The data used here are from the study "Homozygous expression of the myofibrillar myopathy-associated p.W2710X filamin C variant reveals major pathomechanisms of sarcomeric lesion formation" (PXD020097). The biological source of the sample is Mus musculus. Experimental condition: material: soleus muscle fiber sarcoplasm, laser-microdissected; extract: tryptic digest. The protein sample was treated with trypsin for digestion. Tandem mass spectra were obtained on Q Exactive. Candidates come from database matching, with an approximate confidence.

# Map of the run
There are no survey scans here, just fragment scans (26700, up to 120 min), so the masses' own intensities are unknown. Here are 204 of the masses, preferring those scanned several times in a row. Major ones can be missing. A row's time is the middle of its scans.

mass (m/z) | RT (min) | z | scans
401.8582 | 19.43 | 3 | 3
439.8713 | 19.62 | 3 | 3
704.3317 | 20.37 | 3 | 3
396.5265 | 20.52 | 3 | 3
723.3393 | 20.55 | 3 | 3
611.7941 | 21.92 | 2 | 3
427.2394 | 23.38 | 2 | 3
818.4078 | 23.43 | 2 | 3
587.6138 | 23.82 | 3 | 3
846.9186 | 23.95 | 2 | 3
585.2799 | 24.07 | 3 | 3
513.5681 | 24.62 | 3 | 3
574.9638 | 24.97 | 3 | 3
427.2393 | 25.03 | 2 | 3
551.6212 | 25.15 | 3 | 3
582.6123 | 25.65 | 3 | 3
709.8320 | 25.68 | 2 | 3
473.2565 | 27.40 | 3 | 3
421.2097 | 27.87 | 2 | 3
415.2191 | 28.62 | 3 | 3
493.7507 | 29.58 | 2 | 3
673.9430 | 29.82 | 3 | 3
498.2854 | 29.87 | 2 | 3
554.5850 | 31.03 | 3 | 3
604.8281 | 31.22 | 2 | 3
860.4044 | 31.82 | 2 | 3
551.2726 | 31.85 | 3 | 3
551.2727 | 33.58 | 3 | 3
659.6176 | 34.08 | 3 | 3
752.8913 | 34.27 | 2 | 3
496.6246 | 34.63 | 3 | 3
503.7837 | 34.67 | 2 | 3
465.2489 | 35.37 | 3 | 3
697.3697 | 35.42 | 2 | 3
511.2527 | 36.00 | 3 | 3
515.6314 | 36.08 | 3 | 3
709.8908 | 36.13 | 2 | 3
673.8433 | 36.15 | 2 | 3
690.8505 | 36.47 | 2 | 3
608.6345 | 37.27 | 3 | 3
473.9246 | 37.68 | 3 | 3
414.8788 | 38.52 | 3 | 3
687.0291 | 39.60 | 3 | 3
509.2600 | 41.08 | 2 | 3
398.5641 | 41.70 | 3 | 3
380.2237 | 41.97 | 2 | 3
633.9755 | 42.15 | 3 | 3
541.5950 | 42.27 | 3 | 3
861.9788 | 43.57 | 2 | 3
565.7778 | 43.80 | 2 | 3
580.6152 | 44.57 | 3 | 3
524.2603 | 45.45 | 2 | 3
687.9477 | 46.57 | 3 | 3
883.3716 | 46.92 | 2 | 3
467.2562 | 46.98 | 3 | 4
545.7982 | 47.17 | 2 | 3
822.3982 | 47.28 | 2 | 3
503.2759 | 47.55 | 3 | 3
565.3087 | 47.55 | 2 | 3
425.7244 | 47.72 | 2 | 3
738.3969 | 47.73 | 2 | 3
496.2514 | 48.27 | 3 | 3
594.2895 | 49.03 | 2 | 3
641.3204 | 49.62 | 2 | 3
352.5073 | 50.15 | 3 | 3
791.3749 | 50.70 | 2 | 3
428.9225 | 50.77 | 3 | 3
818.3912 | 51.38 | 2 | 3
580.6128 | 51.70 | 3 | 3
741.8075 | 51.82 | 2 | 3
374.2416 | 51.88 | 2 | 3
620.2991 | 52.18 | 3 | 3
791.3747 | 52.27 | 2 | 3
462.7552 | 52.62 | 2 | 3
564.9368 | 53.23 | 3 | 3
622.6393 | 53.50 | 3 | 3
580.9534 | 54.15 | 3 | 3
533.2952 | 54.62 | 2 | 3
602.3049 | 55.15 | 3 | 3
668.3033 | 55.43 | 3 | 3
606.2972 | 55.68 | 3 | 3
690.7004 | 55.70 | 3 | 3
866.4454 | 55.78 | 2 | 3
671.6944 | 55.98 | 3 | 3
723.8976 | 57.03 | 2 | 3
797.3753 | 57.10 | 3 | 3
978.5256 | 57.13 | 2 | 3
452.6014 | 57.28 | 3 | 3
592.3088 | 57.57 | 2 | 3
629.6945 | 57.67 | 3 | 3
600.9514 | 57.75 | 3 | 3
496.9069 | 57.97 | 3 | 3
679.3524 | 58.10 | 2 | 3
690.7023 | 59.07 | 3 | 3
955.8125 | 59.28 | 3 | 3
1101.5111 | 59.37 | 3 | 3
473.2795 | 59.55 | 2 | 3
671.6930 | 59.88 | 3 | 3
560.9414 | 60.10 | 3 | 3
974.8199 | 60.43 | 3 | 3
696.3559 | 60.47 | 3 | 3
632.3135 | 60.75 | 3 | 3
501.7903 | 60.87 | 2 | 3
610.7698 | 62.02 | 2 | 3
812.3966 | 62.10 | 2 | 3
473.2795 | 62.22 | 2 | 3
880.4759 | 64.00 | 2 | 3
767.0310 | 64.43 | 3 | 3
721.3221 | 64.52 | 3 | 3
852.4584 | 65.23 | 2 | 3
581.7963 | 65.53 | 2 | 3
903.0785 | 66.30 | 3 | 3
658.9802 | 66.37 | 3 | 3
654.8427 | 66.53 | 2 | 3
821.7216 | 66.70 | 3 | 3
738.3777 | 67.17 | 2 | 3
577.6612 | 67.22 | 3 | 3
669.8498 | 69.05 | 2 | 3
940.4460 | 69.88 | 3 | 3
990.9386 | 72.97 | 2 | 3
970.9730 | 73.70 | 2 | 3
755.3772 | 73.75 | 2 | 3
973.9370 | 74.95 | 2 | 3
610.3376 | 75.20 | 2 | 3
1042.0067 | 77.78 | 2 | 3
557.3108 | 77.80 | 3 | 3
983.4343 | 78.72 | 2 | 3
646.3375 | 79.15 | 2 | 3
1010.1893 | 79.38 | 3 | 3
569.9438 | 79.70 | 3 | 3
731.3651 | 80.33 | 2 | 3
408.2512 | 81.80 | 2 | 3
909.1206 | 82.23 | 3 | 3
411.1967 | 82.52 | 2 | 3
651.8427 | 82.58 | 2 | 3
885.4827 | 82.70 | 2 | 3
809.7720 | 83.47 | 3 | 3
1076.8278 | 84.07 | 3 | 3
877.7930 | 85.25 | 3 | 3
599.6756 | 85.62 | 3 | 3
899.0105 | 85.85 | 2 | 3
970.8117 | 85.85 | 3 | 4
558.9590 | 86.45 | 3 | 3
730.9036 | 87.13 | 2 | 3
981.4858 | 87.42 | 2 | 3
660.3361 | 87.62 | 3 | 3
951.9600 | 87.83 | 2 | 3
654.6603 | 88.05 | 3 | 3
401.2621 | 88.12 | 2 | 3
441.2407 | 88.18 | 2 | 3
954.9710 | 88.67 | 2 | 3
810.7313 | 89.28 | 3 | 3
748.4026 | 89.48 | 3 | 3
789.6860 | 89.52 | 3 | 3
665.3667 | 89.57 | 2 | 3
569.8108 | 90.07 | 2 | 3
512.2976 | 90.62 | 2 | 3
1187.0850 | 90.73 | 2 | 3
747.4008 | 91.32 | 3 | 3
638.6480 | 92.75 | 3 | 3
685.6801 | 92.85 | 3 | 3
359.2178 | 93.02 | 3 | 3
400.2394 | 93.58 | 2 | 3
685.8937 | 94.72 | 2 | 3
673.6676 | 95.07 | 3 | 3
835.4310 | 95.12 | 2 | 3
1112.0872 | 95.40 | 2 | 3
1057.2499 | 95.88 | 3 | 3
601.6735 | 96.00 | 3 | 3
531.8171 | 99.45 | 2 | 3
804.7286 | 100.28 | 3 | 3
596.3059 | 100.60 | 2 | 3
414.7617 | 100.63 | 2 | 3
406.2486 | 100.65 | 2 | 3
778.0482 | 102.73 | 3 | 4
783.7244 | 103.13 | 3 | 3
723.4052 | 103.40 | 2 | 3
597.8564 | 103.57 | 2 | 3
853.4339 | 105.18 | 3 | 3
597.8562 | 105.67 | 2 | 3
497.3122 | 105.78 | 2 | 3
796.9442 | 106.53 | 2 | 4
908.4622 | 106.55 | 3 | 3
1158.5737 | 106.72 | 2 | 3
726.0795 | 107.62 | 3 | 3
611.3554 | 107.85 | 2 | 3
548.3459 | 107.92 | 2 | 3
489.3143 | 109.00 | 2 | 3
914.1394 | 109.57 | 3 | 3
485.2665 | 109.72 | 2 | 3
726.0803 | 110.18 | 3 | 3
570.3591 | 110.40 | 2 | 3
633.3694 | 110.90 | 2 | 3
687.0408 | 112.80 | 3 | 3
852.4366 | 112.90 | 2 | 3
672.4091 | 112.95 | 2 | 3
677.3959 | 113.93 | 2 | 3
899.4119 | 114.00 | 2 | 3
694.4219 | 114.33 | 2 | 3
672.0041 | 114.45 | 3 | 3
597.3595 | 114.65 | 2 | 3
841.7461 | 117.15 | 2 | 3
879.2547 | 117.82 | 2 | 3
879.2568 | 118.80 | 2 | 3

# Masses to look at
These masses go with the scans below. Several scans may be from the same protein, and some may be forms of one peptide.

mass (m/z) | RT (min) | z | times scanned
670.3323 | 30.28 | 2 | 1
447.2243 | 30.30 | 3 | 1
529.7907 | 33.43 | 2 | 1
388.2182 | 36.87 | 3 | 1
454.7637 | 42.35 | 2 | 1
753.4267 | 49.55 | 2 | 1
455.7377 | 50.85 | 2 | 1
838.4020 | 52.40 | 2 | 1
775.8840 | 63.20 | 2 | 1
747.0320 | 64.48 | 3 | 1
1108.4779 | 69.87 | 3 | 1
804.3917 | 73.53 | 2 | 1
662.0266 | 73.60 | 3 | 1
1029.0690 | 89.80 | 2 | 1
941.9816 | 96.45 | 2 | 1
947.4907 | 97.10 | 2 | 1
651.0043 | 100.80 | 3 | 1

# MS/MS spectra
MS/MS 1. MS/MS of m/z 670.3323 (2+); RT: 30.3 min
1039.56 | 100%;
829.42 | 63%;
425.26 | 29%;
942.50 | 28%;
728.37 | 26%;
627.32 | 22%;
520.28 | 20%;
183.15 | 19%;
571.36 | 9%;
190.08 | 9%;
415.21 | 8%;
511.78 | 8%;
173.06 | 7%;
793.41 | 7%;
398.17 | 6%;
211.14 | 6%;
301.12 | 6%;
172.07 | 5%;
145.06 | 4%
Marked peaks:
| m/z | ion |
|---|---|
| 425.26 | y3 +HIR |
| 627.32 | y5 +SD |
| 728.37 | y6 +T |
| 829.42 | y7 +T |
| 415.21 | y7++ |
| 942.50 | y8 +L |
| 1039.56 | y9 +P |
| 520.28 | y9++ |
| 173.06 | b2 +DG |
| 301.12 | b3 +Q |
| 398.17 | b4 +P |
| 145.06 | a2 |
| 183.15 | internal PL-CO |
| 211.14 | internal PL |
Possible peptides:
- DGQPLTTSDHIR	firm, 99%
Protein: Obscurin (Obscn, A2AAJ9)

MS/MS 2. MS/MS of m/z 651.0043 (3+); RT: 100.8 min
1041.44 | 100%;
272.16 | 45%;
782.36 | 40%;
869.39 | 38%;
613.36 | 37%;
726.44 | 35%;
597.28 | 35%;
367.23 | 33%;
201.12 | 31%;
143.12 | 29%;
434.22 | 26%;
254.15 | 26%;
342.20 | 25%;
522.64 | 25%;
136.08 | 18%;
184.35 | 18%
Marked peaks:
| m/z | ion |
|---|---|
| 434.22 | y3 +VC[Carbamidomethyl]R |
| 597.28 | y4 +Y |
| 782.36 | y6 +GQ |
| 869.39 | y7 +S |
| 1041.44 | y9 +GD |
| 272.16 | b2 +[Carbamidomethyl]-LT |
| 613.36 | b5 +ILD |
| 726.44 | b6 +L |
| 254.15 | b2-H2O |
| 367.23 | b3-H2O |
| 143.12 | a1 |
| 342.20 | internal ILD |
| 136.08 | Y immonium |
Possible peptides:
- [Carbamidomethyl]-LTILDLALGDSGQYVC[Carbamidomethyl]R	fair, 75%
Protein: Obscurin (Obscn, A2AAJ9), if the peptide is right

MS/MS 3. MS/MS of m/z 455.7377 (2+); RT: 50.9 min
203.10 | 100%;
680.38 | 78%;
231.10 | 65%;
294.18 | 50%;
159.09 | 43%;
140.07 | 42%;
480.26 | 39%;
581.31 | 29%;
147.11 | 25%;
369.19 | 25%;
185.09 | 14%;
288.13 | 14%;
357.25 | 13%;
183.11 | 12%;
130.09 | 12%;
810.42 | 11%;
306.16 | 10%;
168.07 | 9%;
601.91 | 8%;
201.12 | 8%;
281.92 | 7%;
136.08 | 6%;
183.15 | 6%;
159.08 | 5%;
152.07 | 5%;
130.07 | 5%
Marked peaks:
| m/z | ion |
|---|---|
| 147.11 | y1 +K |
| 294.18 | y2 +F |
| 480.26 | y3 +W |
| 581.31 | y4 +T |
| 680.38 | y5 +V |
| 231.10 | b2 +TE |
| 130.09 | y1-NH3 |
| 203.10 | a2 |
| 183.11 | internal VT-H2O |
| 201.12 | internal VT |
| 288.13 | internal TW |
| 159.09 | W immonium |
Possible peptides:
- TEVTWFK	firm, 99%
Protein: Obscurin (Obscn, A2AAJ9)

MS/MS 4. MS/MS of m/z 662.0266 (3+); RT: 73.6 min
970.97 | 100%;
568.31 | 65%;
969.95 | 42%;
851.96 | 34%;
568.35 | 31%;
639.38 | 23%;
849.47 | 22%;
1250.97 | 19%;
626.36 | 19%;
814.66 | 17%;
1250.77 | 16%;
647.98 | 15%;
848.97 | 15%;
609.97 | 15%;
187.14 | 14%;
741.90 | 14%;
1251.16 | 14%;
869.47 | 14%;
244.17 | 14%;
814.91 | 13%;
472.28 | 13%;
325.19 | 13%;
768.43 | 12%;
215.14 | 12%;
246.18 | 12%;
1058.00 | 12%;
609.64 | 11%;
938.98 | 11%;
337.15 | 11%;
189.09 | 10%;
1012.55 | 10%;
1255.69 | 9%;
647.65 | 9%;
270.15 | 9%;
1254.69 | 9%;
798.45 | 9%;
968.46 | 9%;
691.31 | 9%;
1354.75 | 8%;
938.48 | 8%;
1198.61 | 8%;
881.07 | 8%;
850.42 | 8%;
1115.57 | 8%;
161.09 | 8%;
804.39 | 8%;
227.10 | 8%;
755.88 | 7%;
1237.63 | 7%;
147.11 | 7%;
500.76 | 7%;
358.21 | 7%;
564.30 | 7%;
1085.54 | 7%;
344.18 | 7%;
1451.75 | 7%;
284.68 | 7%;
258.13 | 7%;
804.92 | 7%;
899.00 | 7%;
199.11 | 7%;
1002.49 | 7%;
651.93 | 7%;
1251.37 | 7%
Marked peaks:
| m/z | ion |
|---|---|
| 147.11 | y1 +K |
| 246.18 | y2 +V |
| 472.28 | y4 +PE |
| 1012.55 | y8 |
| 1254.69 | y10 +EL |
| 741.90 | y12++ +EV |
| 798.45 | y13++ +L |
| 848.97 | y14++ +T |
| 189.09 | b2 +TS |
| 270.15 | b3-H2O |
| 161.09 | a2 |
| 849.47 | y14++ isotope |
| 1255.69 | y10 isotope |
Possible peptides:
- TSVTLEVELTRPWPEVK	good, 90%
Protein: Obscurin (Obscn, A2AAJ9)

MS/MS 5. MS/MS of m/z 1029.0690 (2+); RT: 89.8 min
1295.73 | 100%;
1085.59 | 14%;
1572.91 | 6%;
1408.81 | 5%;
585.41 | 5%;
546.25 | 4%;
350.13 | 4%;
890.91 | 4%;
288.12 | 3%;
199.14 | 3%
Marked peaks:
| m/z | ion |
|---|---|
| 585.41 | y5 |
| 1085.59 | y10 |
| 1295.73 | y12 +PL |
| 1408.81 | y13 +L |
| 199.14 | b2 +VV |
| 288.12 | internal TAD |
| 350.13 | internal ADY |
Possible peptides:
- VVTADYLPLGAEQDAIILR	good, 90%
Protein: Obscurin (Obscn, A2AAJ9)

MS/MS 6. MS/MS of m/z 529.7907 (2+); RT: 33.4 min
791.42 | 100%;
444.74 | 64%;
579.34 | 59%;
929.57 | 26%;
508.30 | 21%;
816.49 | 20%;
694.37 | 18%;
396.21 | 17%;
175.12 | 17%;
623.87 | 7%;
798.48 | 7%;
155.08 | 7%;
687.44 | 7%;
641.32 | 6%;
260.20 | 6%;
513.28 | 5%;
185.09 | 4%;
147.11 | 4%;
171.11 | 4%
Marked peaks:
| m/z | ion |
|---|---|
| 175.12 | y1 +R |
| 508.30 | y4 +PHV |
| 579.34 | y5 +A |
| 694.37 | y6 +D |
| 791.42 | y7 +P |
| 396.21 | y7++ |
| 444.74 | y8++ +P |
| 171.11 | b2 +LG |
| 155.08 | internal GP |
Possible peptides:
- LGPPDAPHVR	firm, 99%
Protein: Obscurin (Obscn, A2AAJ9)

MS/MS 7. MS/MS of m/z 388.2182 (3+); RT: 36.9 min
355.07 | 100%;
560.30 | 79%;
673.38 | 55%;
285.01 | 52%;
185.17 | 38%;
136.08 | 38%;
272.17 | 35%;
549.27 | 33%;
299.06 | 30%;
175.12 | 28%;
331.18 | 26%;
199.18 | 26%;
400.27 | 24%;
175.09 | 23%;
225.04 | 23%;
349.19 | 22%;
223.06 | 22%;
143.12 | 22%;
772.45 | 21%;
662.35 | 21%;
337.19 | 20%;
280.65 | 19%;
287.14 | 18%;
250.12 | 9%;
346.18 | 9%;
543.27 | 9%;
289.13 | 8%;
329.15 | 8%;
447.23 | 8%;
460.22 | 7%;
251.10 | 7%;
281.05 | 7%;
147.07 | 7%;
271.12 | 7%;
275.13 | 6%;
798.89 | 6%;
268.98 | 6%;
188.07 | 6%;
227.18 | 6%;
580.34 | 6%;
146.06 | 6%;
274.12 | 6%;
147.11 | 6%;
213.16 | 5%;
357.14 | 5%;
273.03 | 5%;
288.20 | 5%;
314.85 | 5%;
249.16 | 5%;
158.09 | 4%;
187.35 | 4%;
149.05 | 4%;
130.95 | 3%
Marked peaks:
| m/z | ion |
|---|---|
| 175.12 | y1 +R |
| 272.17 | y2 +P |
| 400.27 | y3 +K |
| 560.30 | y4 +C[Carbamidomethyl] |
| 280.65 | y4++ |
| 673.38 | y5 +I |
| 337.19 | y5++ |
| 772.45 | y6 +V |
| 158.09 | y1-NH3 |
| 543.27 | y4-NH3 |
| 250.12 | a2 |
| 136.08 | Y immonium |
Possible peptides:
- NYLVIC[Carbamidomethyl]KPR	firm, 99%
Protein: Obscurin (Obscn, A2AAJ9)

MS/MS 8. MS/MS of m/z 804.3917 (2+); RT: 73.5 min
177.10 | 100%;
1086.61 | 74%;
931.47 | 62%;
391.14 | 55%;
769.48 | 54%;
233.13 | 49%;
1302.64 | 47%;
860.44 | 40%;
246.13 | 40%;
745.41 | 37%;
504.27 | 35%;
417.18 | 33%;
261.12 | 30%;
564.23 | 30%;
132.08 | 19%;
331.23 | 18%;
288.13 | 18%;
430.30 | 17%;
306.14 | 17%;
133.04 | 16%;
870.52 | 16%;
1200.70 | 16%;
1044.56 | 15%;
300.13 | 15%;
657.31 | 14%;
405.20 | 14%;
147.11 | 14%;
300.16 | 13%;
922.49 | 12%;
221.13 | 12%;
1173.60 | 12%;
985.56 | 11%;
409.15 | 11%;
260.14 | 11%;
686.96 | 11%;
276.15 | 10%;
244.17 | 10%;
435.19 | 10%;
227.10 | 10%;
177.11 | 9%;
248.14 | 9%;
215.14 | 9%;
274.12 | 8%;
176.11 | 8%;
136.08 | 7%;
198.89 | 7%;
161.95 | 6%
Marked peaks:
| m/z | ion |
|---|---|
| 147.11 | y1 +K |
| 276.15 | y2 +E |
| 405.20 | y3 +E |
| 504.27 | y4 +V |
| 745.41 | y6 +LQ |
| 860.44 | y7 +D |
| 931.47 | y8 +A |
| 1044.56 | y9 +L |
| 1173.60 | y10 +E |
| 1302.64 | y11 +E |
| 306.14 | b2 +[Carbamidomethyl]-FT |
| 435.19 | b3 +E |
| 564.23 | b4 +E |
| 288.13 | b2-H2O |
| 417.18 | b3-H2O |
| 177.10 | a1 |
| 300.16 | internal LAD |
Possible peptides:
- [Carbamidomethyl]-FTEELADLQVEEK	tentative, 60%
Protein: Obscurin (Obscn, A2AAJ9), if the peptide is right

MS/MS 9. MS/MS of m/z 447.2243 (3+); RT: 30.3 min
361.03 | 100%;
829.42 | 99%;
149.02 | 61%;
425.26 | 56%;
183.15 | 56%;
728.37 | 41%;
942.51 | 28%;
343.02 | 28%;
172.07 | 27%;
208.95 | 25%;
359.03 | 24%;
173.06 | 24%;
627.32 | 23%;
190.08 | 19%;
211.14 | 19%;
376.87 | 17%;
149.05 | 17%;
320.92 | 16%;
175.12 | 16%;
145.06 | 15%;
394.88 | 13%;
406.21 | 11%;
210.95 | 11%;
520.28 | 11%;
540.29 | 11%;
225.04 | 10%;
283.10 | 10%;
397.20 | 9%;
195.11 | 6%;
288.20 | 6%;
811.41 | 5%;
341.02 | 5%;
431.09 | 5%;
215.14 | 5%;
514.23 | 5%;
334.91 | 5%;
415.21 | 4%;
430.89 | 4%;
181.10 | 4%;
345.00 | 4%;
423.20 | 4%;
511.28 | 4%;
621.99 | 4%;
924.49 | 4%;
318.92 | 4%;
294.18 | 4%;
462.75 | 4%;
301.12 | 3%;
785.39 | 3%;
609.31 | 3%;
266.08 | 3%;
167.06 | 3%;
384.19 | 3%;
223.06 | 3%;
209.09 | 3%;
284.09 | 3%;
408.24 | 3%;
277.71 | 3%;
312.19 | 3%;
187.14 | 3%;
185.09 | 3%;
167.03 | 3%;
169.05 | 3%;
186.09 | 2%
The same neutral mass as scan 1, at another charge and at about the same time. Recurring here: that scan's b3, y3, y5, y6, y7, y7++, y8 and y9++.
Marked peaks:
| m/z | ion |
|---|---|
| 175.12 | y1 +R |
| 288.20 | y2 +I |
| 425.26 | y3 +H |
| 540.29 | y4 +D |
| 627.32 | y5 +S |
| 728.37 | y6 +T |
| 829.42 | y7 +T |
| 415.21 | y7++ |
| 942.51 | y8 +L |
| 520.28 | y9++ +P |
| 173.06 | b2 +DG |
| 301.12 | b3 +Q |
| 408.24 | y3-NH3 |
| 609.31 | y5-H2O |
| 811.41 | y7-H2O |
| 406.21 | y7-H2O++ |
| 924.49 | y8-H2O |
| 462.75 | y8-H2O++ |
| 511.28 | y9-H2O++ |
| 283.10 | b3-H2O |
| 284.09 | b3-NH3 |
| 145.06 | a2 |
| 183.15 | internal PL-CO |
| 186.09 | internal GQ |
| 187.14 | internal LT-CO |
| 211.14 | internal PL |
| 215.14 | internal LT |
| 294.18 | internal PLT-H2O |
| 312.19 | internal PLT |
Possible peptides:
- DGQPLTTSDHIR	firm, 99%
Protein: Obscurin (Obscn, A2AAJ9)

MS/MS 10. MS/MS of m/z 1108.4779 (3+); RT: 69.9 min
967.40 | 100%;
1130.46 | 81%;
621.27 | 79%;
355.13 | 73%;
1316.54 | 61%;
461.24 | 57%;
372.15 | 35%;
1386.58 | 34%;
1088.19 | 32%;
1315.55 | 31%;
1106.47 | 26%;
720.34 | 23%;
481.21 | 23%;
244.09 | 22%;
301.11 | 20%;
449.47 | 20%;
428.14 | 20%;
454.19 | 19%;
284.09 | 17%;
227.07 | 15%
Marked peaks:
| m/z | ion |
|---|---|
| 461.24 | y4 |
| 621.27 | y5 +C[Carbamidomethyl] |
| 720.34 | y6 +V |
| 967.40 | y8 +SC[Carbamidomethyl] |
| 1130.46 | y9 +Y |
| 1315.55 | y11 +GQ |
| 1386.58 | y12 +A |
| 244.09 | b2 +QD |
| 301.11 | b3 +G |
| 372.15 | b4 +A |
| 227.07 | b2-NH3 |
| 284.09 | b3-NH3 |
| 355.13 | b4-NH3 |
| 454.19 | b5-NH3 |
| 481.21 | internal HDLD |
Possible peptides:
- QDGAVC[Carbamidomethyl]ELQIHDLDVEDAGQYSC[Carbamidomethyl]VC[Carbamidomethyl]GQEK	good, 90%
Protein: Obscurin (Obscn, A2AAJ9)

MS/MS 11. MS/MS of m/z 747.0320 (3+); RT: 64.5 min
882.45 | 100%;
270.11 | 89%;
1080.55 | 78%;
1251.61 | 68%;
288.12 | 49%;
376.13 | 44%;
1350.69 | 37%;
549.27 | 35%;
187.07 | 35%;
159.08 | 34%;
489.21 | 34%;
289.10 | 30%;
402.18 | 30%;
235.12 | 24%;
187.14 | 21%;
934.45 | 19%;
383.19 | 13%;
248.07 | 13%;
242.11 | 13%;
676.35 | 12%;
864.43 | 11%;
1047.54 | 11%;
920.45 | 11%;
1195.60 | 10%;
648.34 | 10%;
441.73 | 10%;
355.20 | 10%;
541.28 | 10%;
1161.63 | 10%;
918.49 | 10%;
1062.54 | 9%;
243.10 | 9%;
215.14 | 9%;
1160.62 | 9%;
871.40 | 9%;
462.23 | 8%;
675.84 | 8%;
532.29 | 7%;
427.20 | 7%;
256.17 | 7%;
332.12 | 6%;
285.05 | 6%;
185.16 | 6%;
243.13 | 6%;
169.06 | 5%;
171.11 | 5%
Marked peaks:
| m/z | ion |
|---|---|
| 462.23 | y3 +WEK |
| 549.27 | y4 +S |
| 648.34 | y5 +V |
| 882.45 | y7 +PH |
| 441.73 | y7++ |
| 1080.55 | y9 +PT |
| 1251.61 | y11 +GN |
| 1350.69 | y12 +V |
| 675.84 | y12++ |
| 1062.54 | y19++ |
| 187.07 | b2 +DA |
| 288.12 | b3 +T |
| 864.43 | y7-H2O |
| 169.06 | b2-H2O |
| 270.11 | b3-H2O |
| 383.19 | b4-H2O |
| 871.40 | b8-H2O |
| 159.08 | a2 |
| 187.14 | internal TL-CO |
| 215.14 | internal TL |
| 235.12 | internal PH |
| 248.07 | internal SC[Carbamidomethyl] |
| 289.10 | internal C[Carbamidomethyl]Q |
| 376.13 | internal SC[Carbamidomethyl]Q |
| 402.18 | internal C[Carbamidomethyl]QI |
| 489.21 | internal LSC[Carbamidomethyl]Q |
| 532.29 | internal PTPHV |
| 676.35 | y12++ isotope |
Possible peptides:
- DATLSC[Carbamidomethyl]QIVGNPTPHVSWEK	firm, 99%
Protein: Obscurin (Obscn, A2AAJ9)

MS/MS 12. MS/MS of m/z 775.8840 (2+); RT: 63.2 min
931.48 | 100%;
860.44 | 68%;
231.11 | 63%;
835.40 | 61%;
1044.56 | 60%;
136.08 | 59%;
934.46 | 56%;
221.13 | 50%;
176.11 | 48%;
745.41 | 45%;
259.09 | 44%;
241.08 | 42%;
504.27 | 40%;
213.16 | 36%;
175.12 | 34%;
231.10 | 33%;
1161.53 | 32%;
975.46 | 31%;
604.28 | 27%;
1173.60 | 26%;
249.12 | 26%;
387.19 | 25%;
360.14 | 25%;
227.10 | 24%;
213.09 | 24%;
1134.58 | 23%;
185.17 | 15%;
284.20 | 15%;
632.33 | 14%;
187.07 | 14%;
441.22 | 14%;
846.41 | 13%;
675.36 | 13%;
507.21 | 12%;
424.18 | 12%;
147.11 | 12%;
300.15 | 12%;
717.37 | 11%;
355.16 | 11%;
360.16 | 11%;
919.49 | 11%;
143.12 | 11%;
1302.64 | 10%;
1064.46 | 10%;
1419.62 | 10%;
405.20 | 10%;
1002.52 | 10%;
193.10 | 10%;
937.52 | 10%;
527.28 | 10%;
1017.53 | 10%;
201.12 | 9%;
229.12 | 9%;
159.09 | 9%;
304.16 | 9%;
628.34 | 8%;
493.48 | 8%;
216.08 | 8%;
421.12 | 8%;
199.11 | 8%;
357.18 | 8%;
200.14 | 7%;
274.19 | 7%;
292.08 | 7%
Marked peaks:
| m/z | ion |
|---|---|
| 147.11 | y1 +K |
| 405.20 | y3 +EE |
| 504.27 | y4 +V |
| 632.33 | y5 +Q |
| 745.41 | y6 +L |
| 860.44 | y7 +D |
| 931.48 | y8 +A |
| 1044.56 | y9 +L |
| 1173.60 | y10 +E |
| 1302.64 | y11 +E |
| 249.12 | b2 +FT |
| 507.21 | b4 +EE |
| 387.19 | y3-H2O |
| 231.11 | b2-H2O |
| 360.16 | b3-H2O |
| 221.13 | a2 |
| 300.15 | internal LAD |
| 357.18 | internal DLQ |
| 360.14 | internal TEE |
Possible peptides:
- FTEELADLQVEEK	firm, 99%
Protein: Obscurin (Obscn, A2AAJ9)
Further peaks fit a co-eluting peptide: EEGYDEGEEEWEEIYHER/3 at m/z 776.64, with y1 175.12, b2 259.09, y2 304.16, y3 441.22, y4 604.28, y5 717.37, y6 846.41, y7 975.46, y8 1161.53, y10 1419.62

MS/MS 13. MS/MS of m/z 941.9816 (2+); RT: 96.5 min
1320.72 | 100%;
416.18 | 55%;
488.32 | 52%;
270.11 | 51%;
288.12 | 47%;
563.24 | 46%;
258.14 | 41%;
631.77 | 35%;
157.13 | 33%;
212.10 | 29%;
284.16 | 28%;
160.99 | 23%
Marked peaks:
| m/z | ion |
|---|---|
| 488.32 | y4 |
| 1320.72 | y11 |
| 288.12 | b3 +[Formyl]-TSA |
| 416.18 | b4 +Q |
| 563.24 | b5 +F |
| 270.11 | b3-H2O |
Possible peptides:
- [Formyl]-TSAQFFVEEQSITIVR	tentative, 40%
Protein: Obscurin (Obscn, A2AAJ9), if the peptide is right

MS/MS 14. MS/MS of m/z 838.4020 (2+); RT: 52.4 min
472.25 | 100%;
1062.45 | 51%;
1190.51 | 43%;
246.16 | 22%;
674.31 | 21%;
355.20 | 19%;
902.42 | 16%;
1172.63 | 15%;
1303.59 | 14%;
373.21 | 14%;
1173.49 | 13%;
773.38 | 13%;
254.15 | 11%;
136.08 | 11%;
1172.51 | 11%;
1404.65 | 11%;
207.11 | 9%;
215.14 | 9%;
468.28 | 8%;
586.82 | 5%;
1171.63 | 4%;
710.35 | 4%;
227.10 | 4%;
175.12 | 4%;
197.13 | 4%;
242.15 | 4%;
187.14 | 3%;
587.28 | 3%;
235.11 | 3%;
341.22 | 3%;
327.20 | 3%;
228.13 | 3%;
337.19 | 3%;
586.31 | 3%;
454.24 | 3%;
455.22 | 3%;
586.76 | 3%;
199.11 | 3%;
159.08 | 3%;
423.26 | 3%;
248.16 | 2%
Marked peaks:
| m/z | ion |
|---|---|
| 175.12 | y1 +R |
| 246.16 | y2 +A |
| 472.25 | y4 +PE |
| 587.28 | y5 +D |
| 674.31 | y6 +S |
| 773.38 | y7 +V |
| 902.42 | y8 +E |
| 1062.45 | y9 +C[Carbamidomethyl] |
| 1190.51 | y10 +Q |
| 1303.59 | y11 +L |
| 1404.65 | y12 +T |
| 159.08 | b2 +GT |
| 373.21 | b4 +LT |
| 454.24 | y4-H2O |
| 455.22 | y4-NH3 |
| 1172.51 | y10-H2O |
| 1173.49 | y10-NH3 |
| 586.76 | y10-H2O++ |
| 254.15 | b3-H2O |
| 355.20 | b4-H2O |
| 468.28 | b5-H2O |
| 187.14 | internal TL-CO |
| 197.13 | internal TL-H2O |
| 199.11 | internal PE-CO |
| 215.14 | internal TL |
| 227.10 | internal PE |
| 242.15 | internal LQ |
Possible peptides:
- GTLTLQC[Carbamidomethyl]EVSDPEAR	firm, 99%
Protein: Obscurin (Obscn, A2AAJ9)

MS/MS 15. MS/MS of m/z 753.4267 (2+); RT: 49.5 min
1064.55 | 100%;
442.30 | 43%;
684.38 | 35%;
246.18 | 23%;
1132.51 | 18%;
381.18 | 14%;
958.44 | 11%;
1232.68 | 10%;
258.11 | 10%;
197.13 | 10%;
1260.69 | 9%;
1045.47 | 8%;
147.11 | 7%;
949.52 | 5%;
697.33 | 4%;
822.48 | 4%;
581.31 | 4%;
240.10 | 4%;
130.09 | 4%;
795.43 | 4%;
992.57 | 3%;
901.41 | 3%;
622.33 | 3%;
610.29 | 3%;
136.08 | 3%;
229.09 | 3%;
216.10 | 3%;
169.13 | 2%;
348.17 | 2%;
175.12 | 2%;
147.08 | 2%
Marked peaks:
| m/z | ion |
|---|---|
| 147.11 | y1 +K |
| 246.18 | y2 +V |
| 442.30 | y4 +PV |
| 822.48 | y8 |
| 684.38 | b5 |
| 949.52 | b8 +PPA |
| 1064.55 | b9 +D |
| 581.31 | b10++ +P |
| 130.09 | y1-NH3 |
| 169.13 | internal PV-CO |
| 197.13 | internal PV |
| 381.18 | internal PPAD |
| 136.08 | Y immonium |
Possible peptides:
- [Carbamidomethyl]-RPPLYPPADPVVK	tentative, 55%
Protein: Obscurin (Obscn, A2AAJ9), if the peptide is right

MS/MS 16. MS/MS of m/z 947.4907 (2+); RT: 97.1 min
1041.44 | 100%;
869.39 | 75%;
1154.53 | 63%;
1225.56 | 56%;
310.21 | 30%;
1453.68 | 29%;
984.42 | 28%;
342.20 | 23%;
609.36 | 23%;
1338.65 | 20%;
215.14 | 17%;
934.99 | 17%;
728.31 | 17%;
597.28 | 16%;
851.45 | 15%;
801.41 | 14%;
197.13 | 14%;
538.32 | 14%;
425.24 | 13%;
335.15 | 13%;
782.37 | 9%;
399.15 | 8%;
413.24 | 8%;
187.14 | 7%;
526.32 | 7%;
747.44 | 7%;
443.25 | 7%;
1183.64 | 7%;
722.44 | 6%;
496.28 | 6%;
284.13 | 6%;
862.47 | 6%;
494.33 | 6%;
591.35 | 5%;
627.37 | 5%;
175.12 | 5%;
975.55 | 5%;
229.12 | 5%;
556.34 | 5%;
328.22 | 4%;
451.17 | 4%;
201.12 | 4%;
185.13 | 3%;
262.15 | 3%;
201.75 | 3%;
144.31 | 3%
Marked peaks:
| m/z | ion |
|---|---|
| 175.12 | y1 +R |
| 335.15 | y2 +C[Carbamidomethyl] |
| 597.28 | y4 +YV |
| 782.37 | y6 +GQ |
| 869.39 | y7 +S |
| 984.42 | y8 +D |
| 1041.44 | y9 +G |
| 1154.53 | y10 +L |
| 1225.56 | y11 +A |
| 1338.65 | y12 +L |
| 1453.68 | y13 +D |
| 215.14 | b2 +LT |
| 328.22 | b3 +I |
| 556.34 | b5 +LD |
| 197.13 | b2-H2O |
| 310.21 | b3-H2O |
| 538.32 | b5-H2O |
| 722.44 | b7-H2O |
| 187.14 | a2 |
| 185.13 | internal LA |
| 201.12 | internal LD-CO |
| 229.12 | internal LD |
| 342.20 | internal ILD |
| 413.24 | internal LDLA |
| 443.25 | internal TILD |
Possible peptides:
- LTILDLALGDSGQYVC[Carbamidomethyl]R	firm, 99%
Protein: Obscurin (Obscn, A2AAJ9)

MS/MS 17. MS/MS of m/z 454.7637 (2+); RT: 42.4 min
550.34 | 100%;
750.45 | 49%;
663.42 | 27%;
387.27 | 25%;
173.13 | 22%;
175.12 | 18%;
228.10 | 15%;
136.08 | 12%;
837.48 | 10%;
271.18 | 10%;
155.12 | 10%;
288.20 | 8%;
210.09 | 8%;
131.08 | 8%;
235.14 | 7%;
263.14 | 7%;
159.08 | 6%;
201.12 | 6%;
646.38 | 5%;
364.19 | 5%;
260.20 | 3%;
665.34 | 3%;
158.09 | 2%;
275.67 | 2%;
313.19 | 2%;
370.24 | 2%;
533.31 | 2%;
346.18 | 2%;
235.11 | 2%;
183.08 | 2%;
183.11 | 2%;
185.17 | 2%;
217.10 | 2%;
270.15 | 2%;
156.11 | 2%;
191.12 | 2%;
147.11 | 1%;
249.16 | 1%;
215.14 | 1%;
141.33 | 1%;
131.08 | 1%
Marked peaks:
| m/z | ion |
|---|---|
| 175.12 | y1 +R |
| 288.20 | y2 +I |
| 387.27 | y3 +V |
| 550.34 | y4 +Y |
| 275.67 | y4++ |
| 663.42 | y5 +I |
| 750.45 | y6 +S |
| 837.48 | y7 +S |
| 159.08 | b2 +AS |
| 158.09 | y1-NH3 |
| 271.18 | y2-NH3 |
| 370.24 | y3-NH3 |
| 533.31 | y4-NH3 |
| 228.10 | b3-H2O |
| 131.08 | a2 |
| 173.13 | internal SI-CO |
| 183.11 | internal SI-H2O |
| 201.12 | internal SI |
| 235.14 | internal YV-CO |
| 263.14 | internal YV |
| 346.18 | internal SIY-H2O |
| 364.19 | internal SIY |
| 136.08 | Y immonium |
Possible peptides:
- ASSIYVIR	firm, 99%
Protein: Obscurin (Obscn, A2AAJ9)

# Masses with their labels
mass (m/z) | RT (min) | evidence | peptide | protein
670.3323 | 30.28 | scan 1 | DGQPLTTSDHIR | Obscn
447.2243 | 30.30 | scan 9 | DGQPLTTSDHIR | Obscn
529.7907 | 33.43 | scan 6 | LGPPDAPHVR | Obscn
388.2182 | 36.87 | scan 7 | NYLVIC[Carbamidomethyl]KPR | Obscn
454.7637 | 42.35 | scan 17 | ASSIYVIR | Obscn
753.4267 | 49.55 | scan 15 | [Carbamidomethyl]-RPPLYPPADPVVK (uncertain) | Obscn, if the peptide is right
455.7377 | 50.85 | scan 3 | TEVTWFK | Obscn
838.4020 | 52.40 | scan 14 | GTLTLQC[Carbamidomethyl]EVSDPEAR | Obscn
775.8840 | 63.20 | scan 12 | FTEELADLQVEEK | Obscn
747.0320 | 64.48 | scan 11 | DATLSC[Carbamidomethyl]QIVGNPTPHVSWEK | Obscn
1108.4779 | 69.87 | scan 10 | QDGAVC[Carbamidomethyl]ELQIHDLDVEDAGQYSC[Carbamidomethyl]VC[Carbamidomethyl]GQEK | Obscn
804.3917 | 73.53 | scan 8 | [Carbamidomethyl]-FTEELADLQVEEK (uncertain) | Obscn, if the peptide is right
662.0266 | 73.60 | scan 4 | TSVTLEVELTRPWPEVK | Obscn
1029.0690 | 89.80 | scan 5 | VVTADYLPLGAEQDAIILR | Obscn
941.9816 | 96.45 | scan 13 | [Formyl]-TSAQFFVEEQSITIVR (only a guess) | Obscn, if the peptide is right
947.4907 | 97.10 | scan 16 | LTILDLALGDSGQYVC[Carbamidomethyl]R | Obscn
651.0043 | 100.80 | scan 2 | [Carbamidomethyl]-LTILDLALGDSGQYVC[Carbamidomethyl]R (uncertain) | Obscn, if the peptide is right

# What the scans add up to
- Scans 1, 3, 4, 5, 6, 7, 9, 10, 11, 12, 14, 16 and 17: 12 peptides of Obscurin (Obscn, A2AAJ9). These scans cover residues 25-44, 66-82, 149-158, 651-658, 892-898, 2436-2452, 3094-3108, 3350-3362, 4355-4383, 6246-6257, 6555-6573 and 6876-6884 of its 8886 residues. Scans 2, 8, 13 and 15 may belong here too.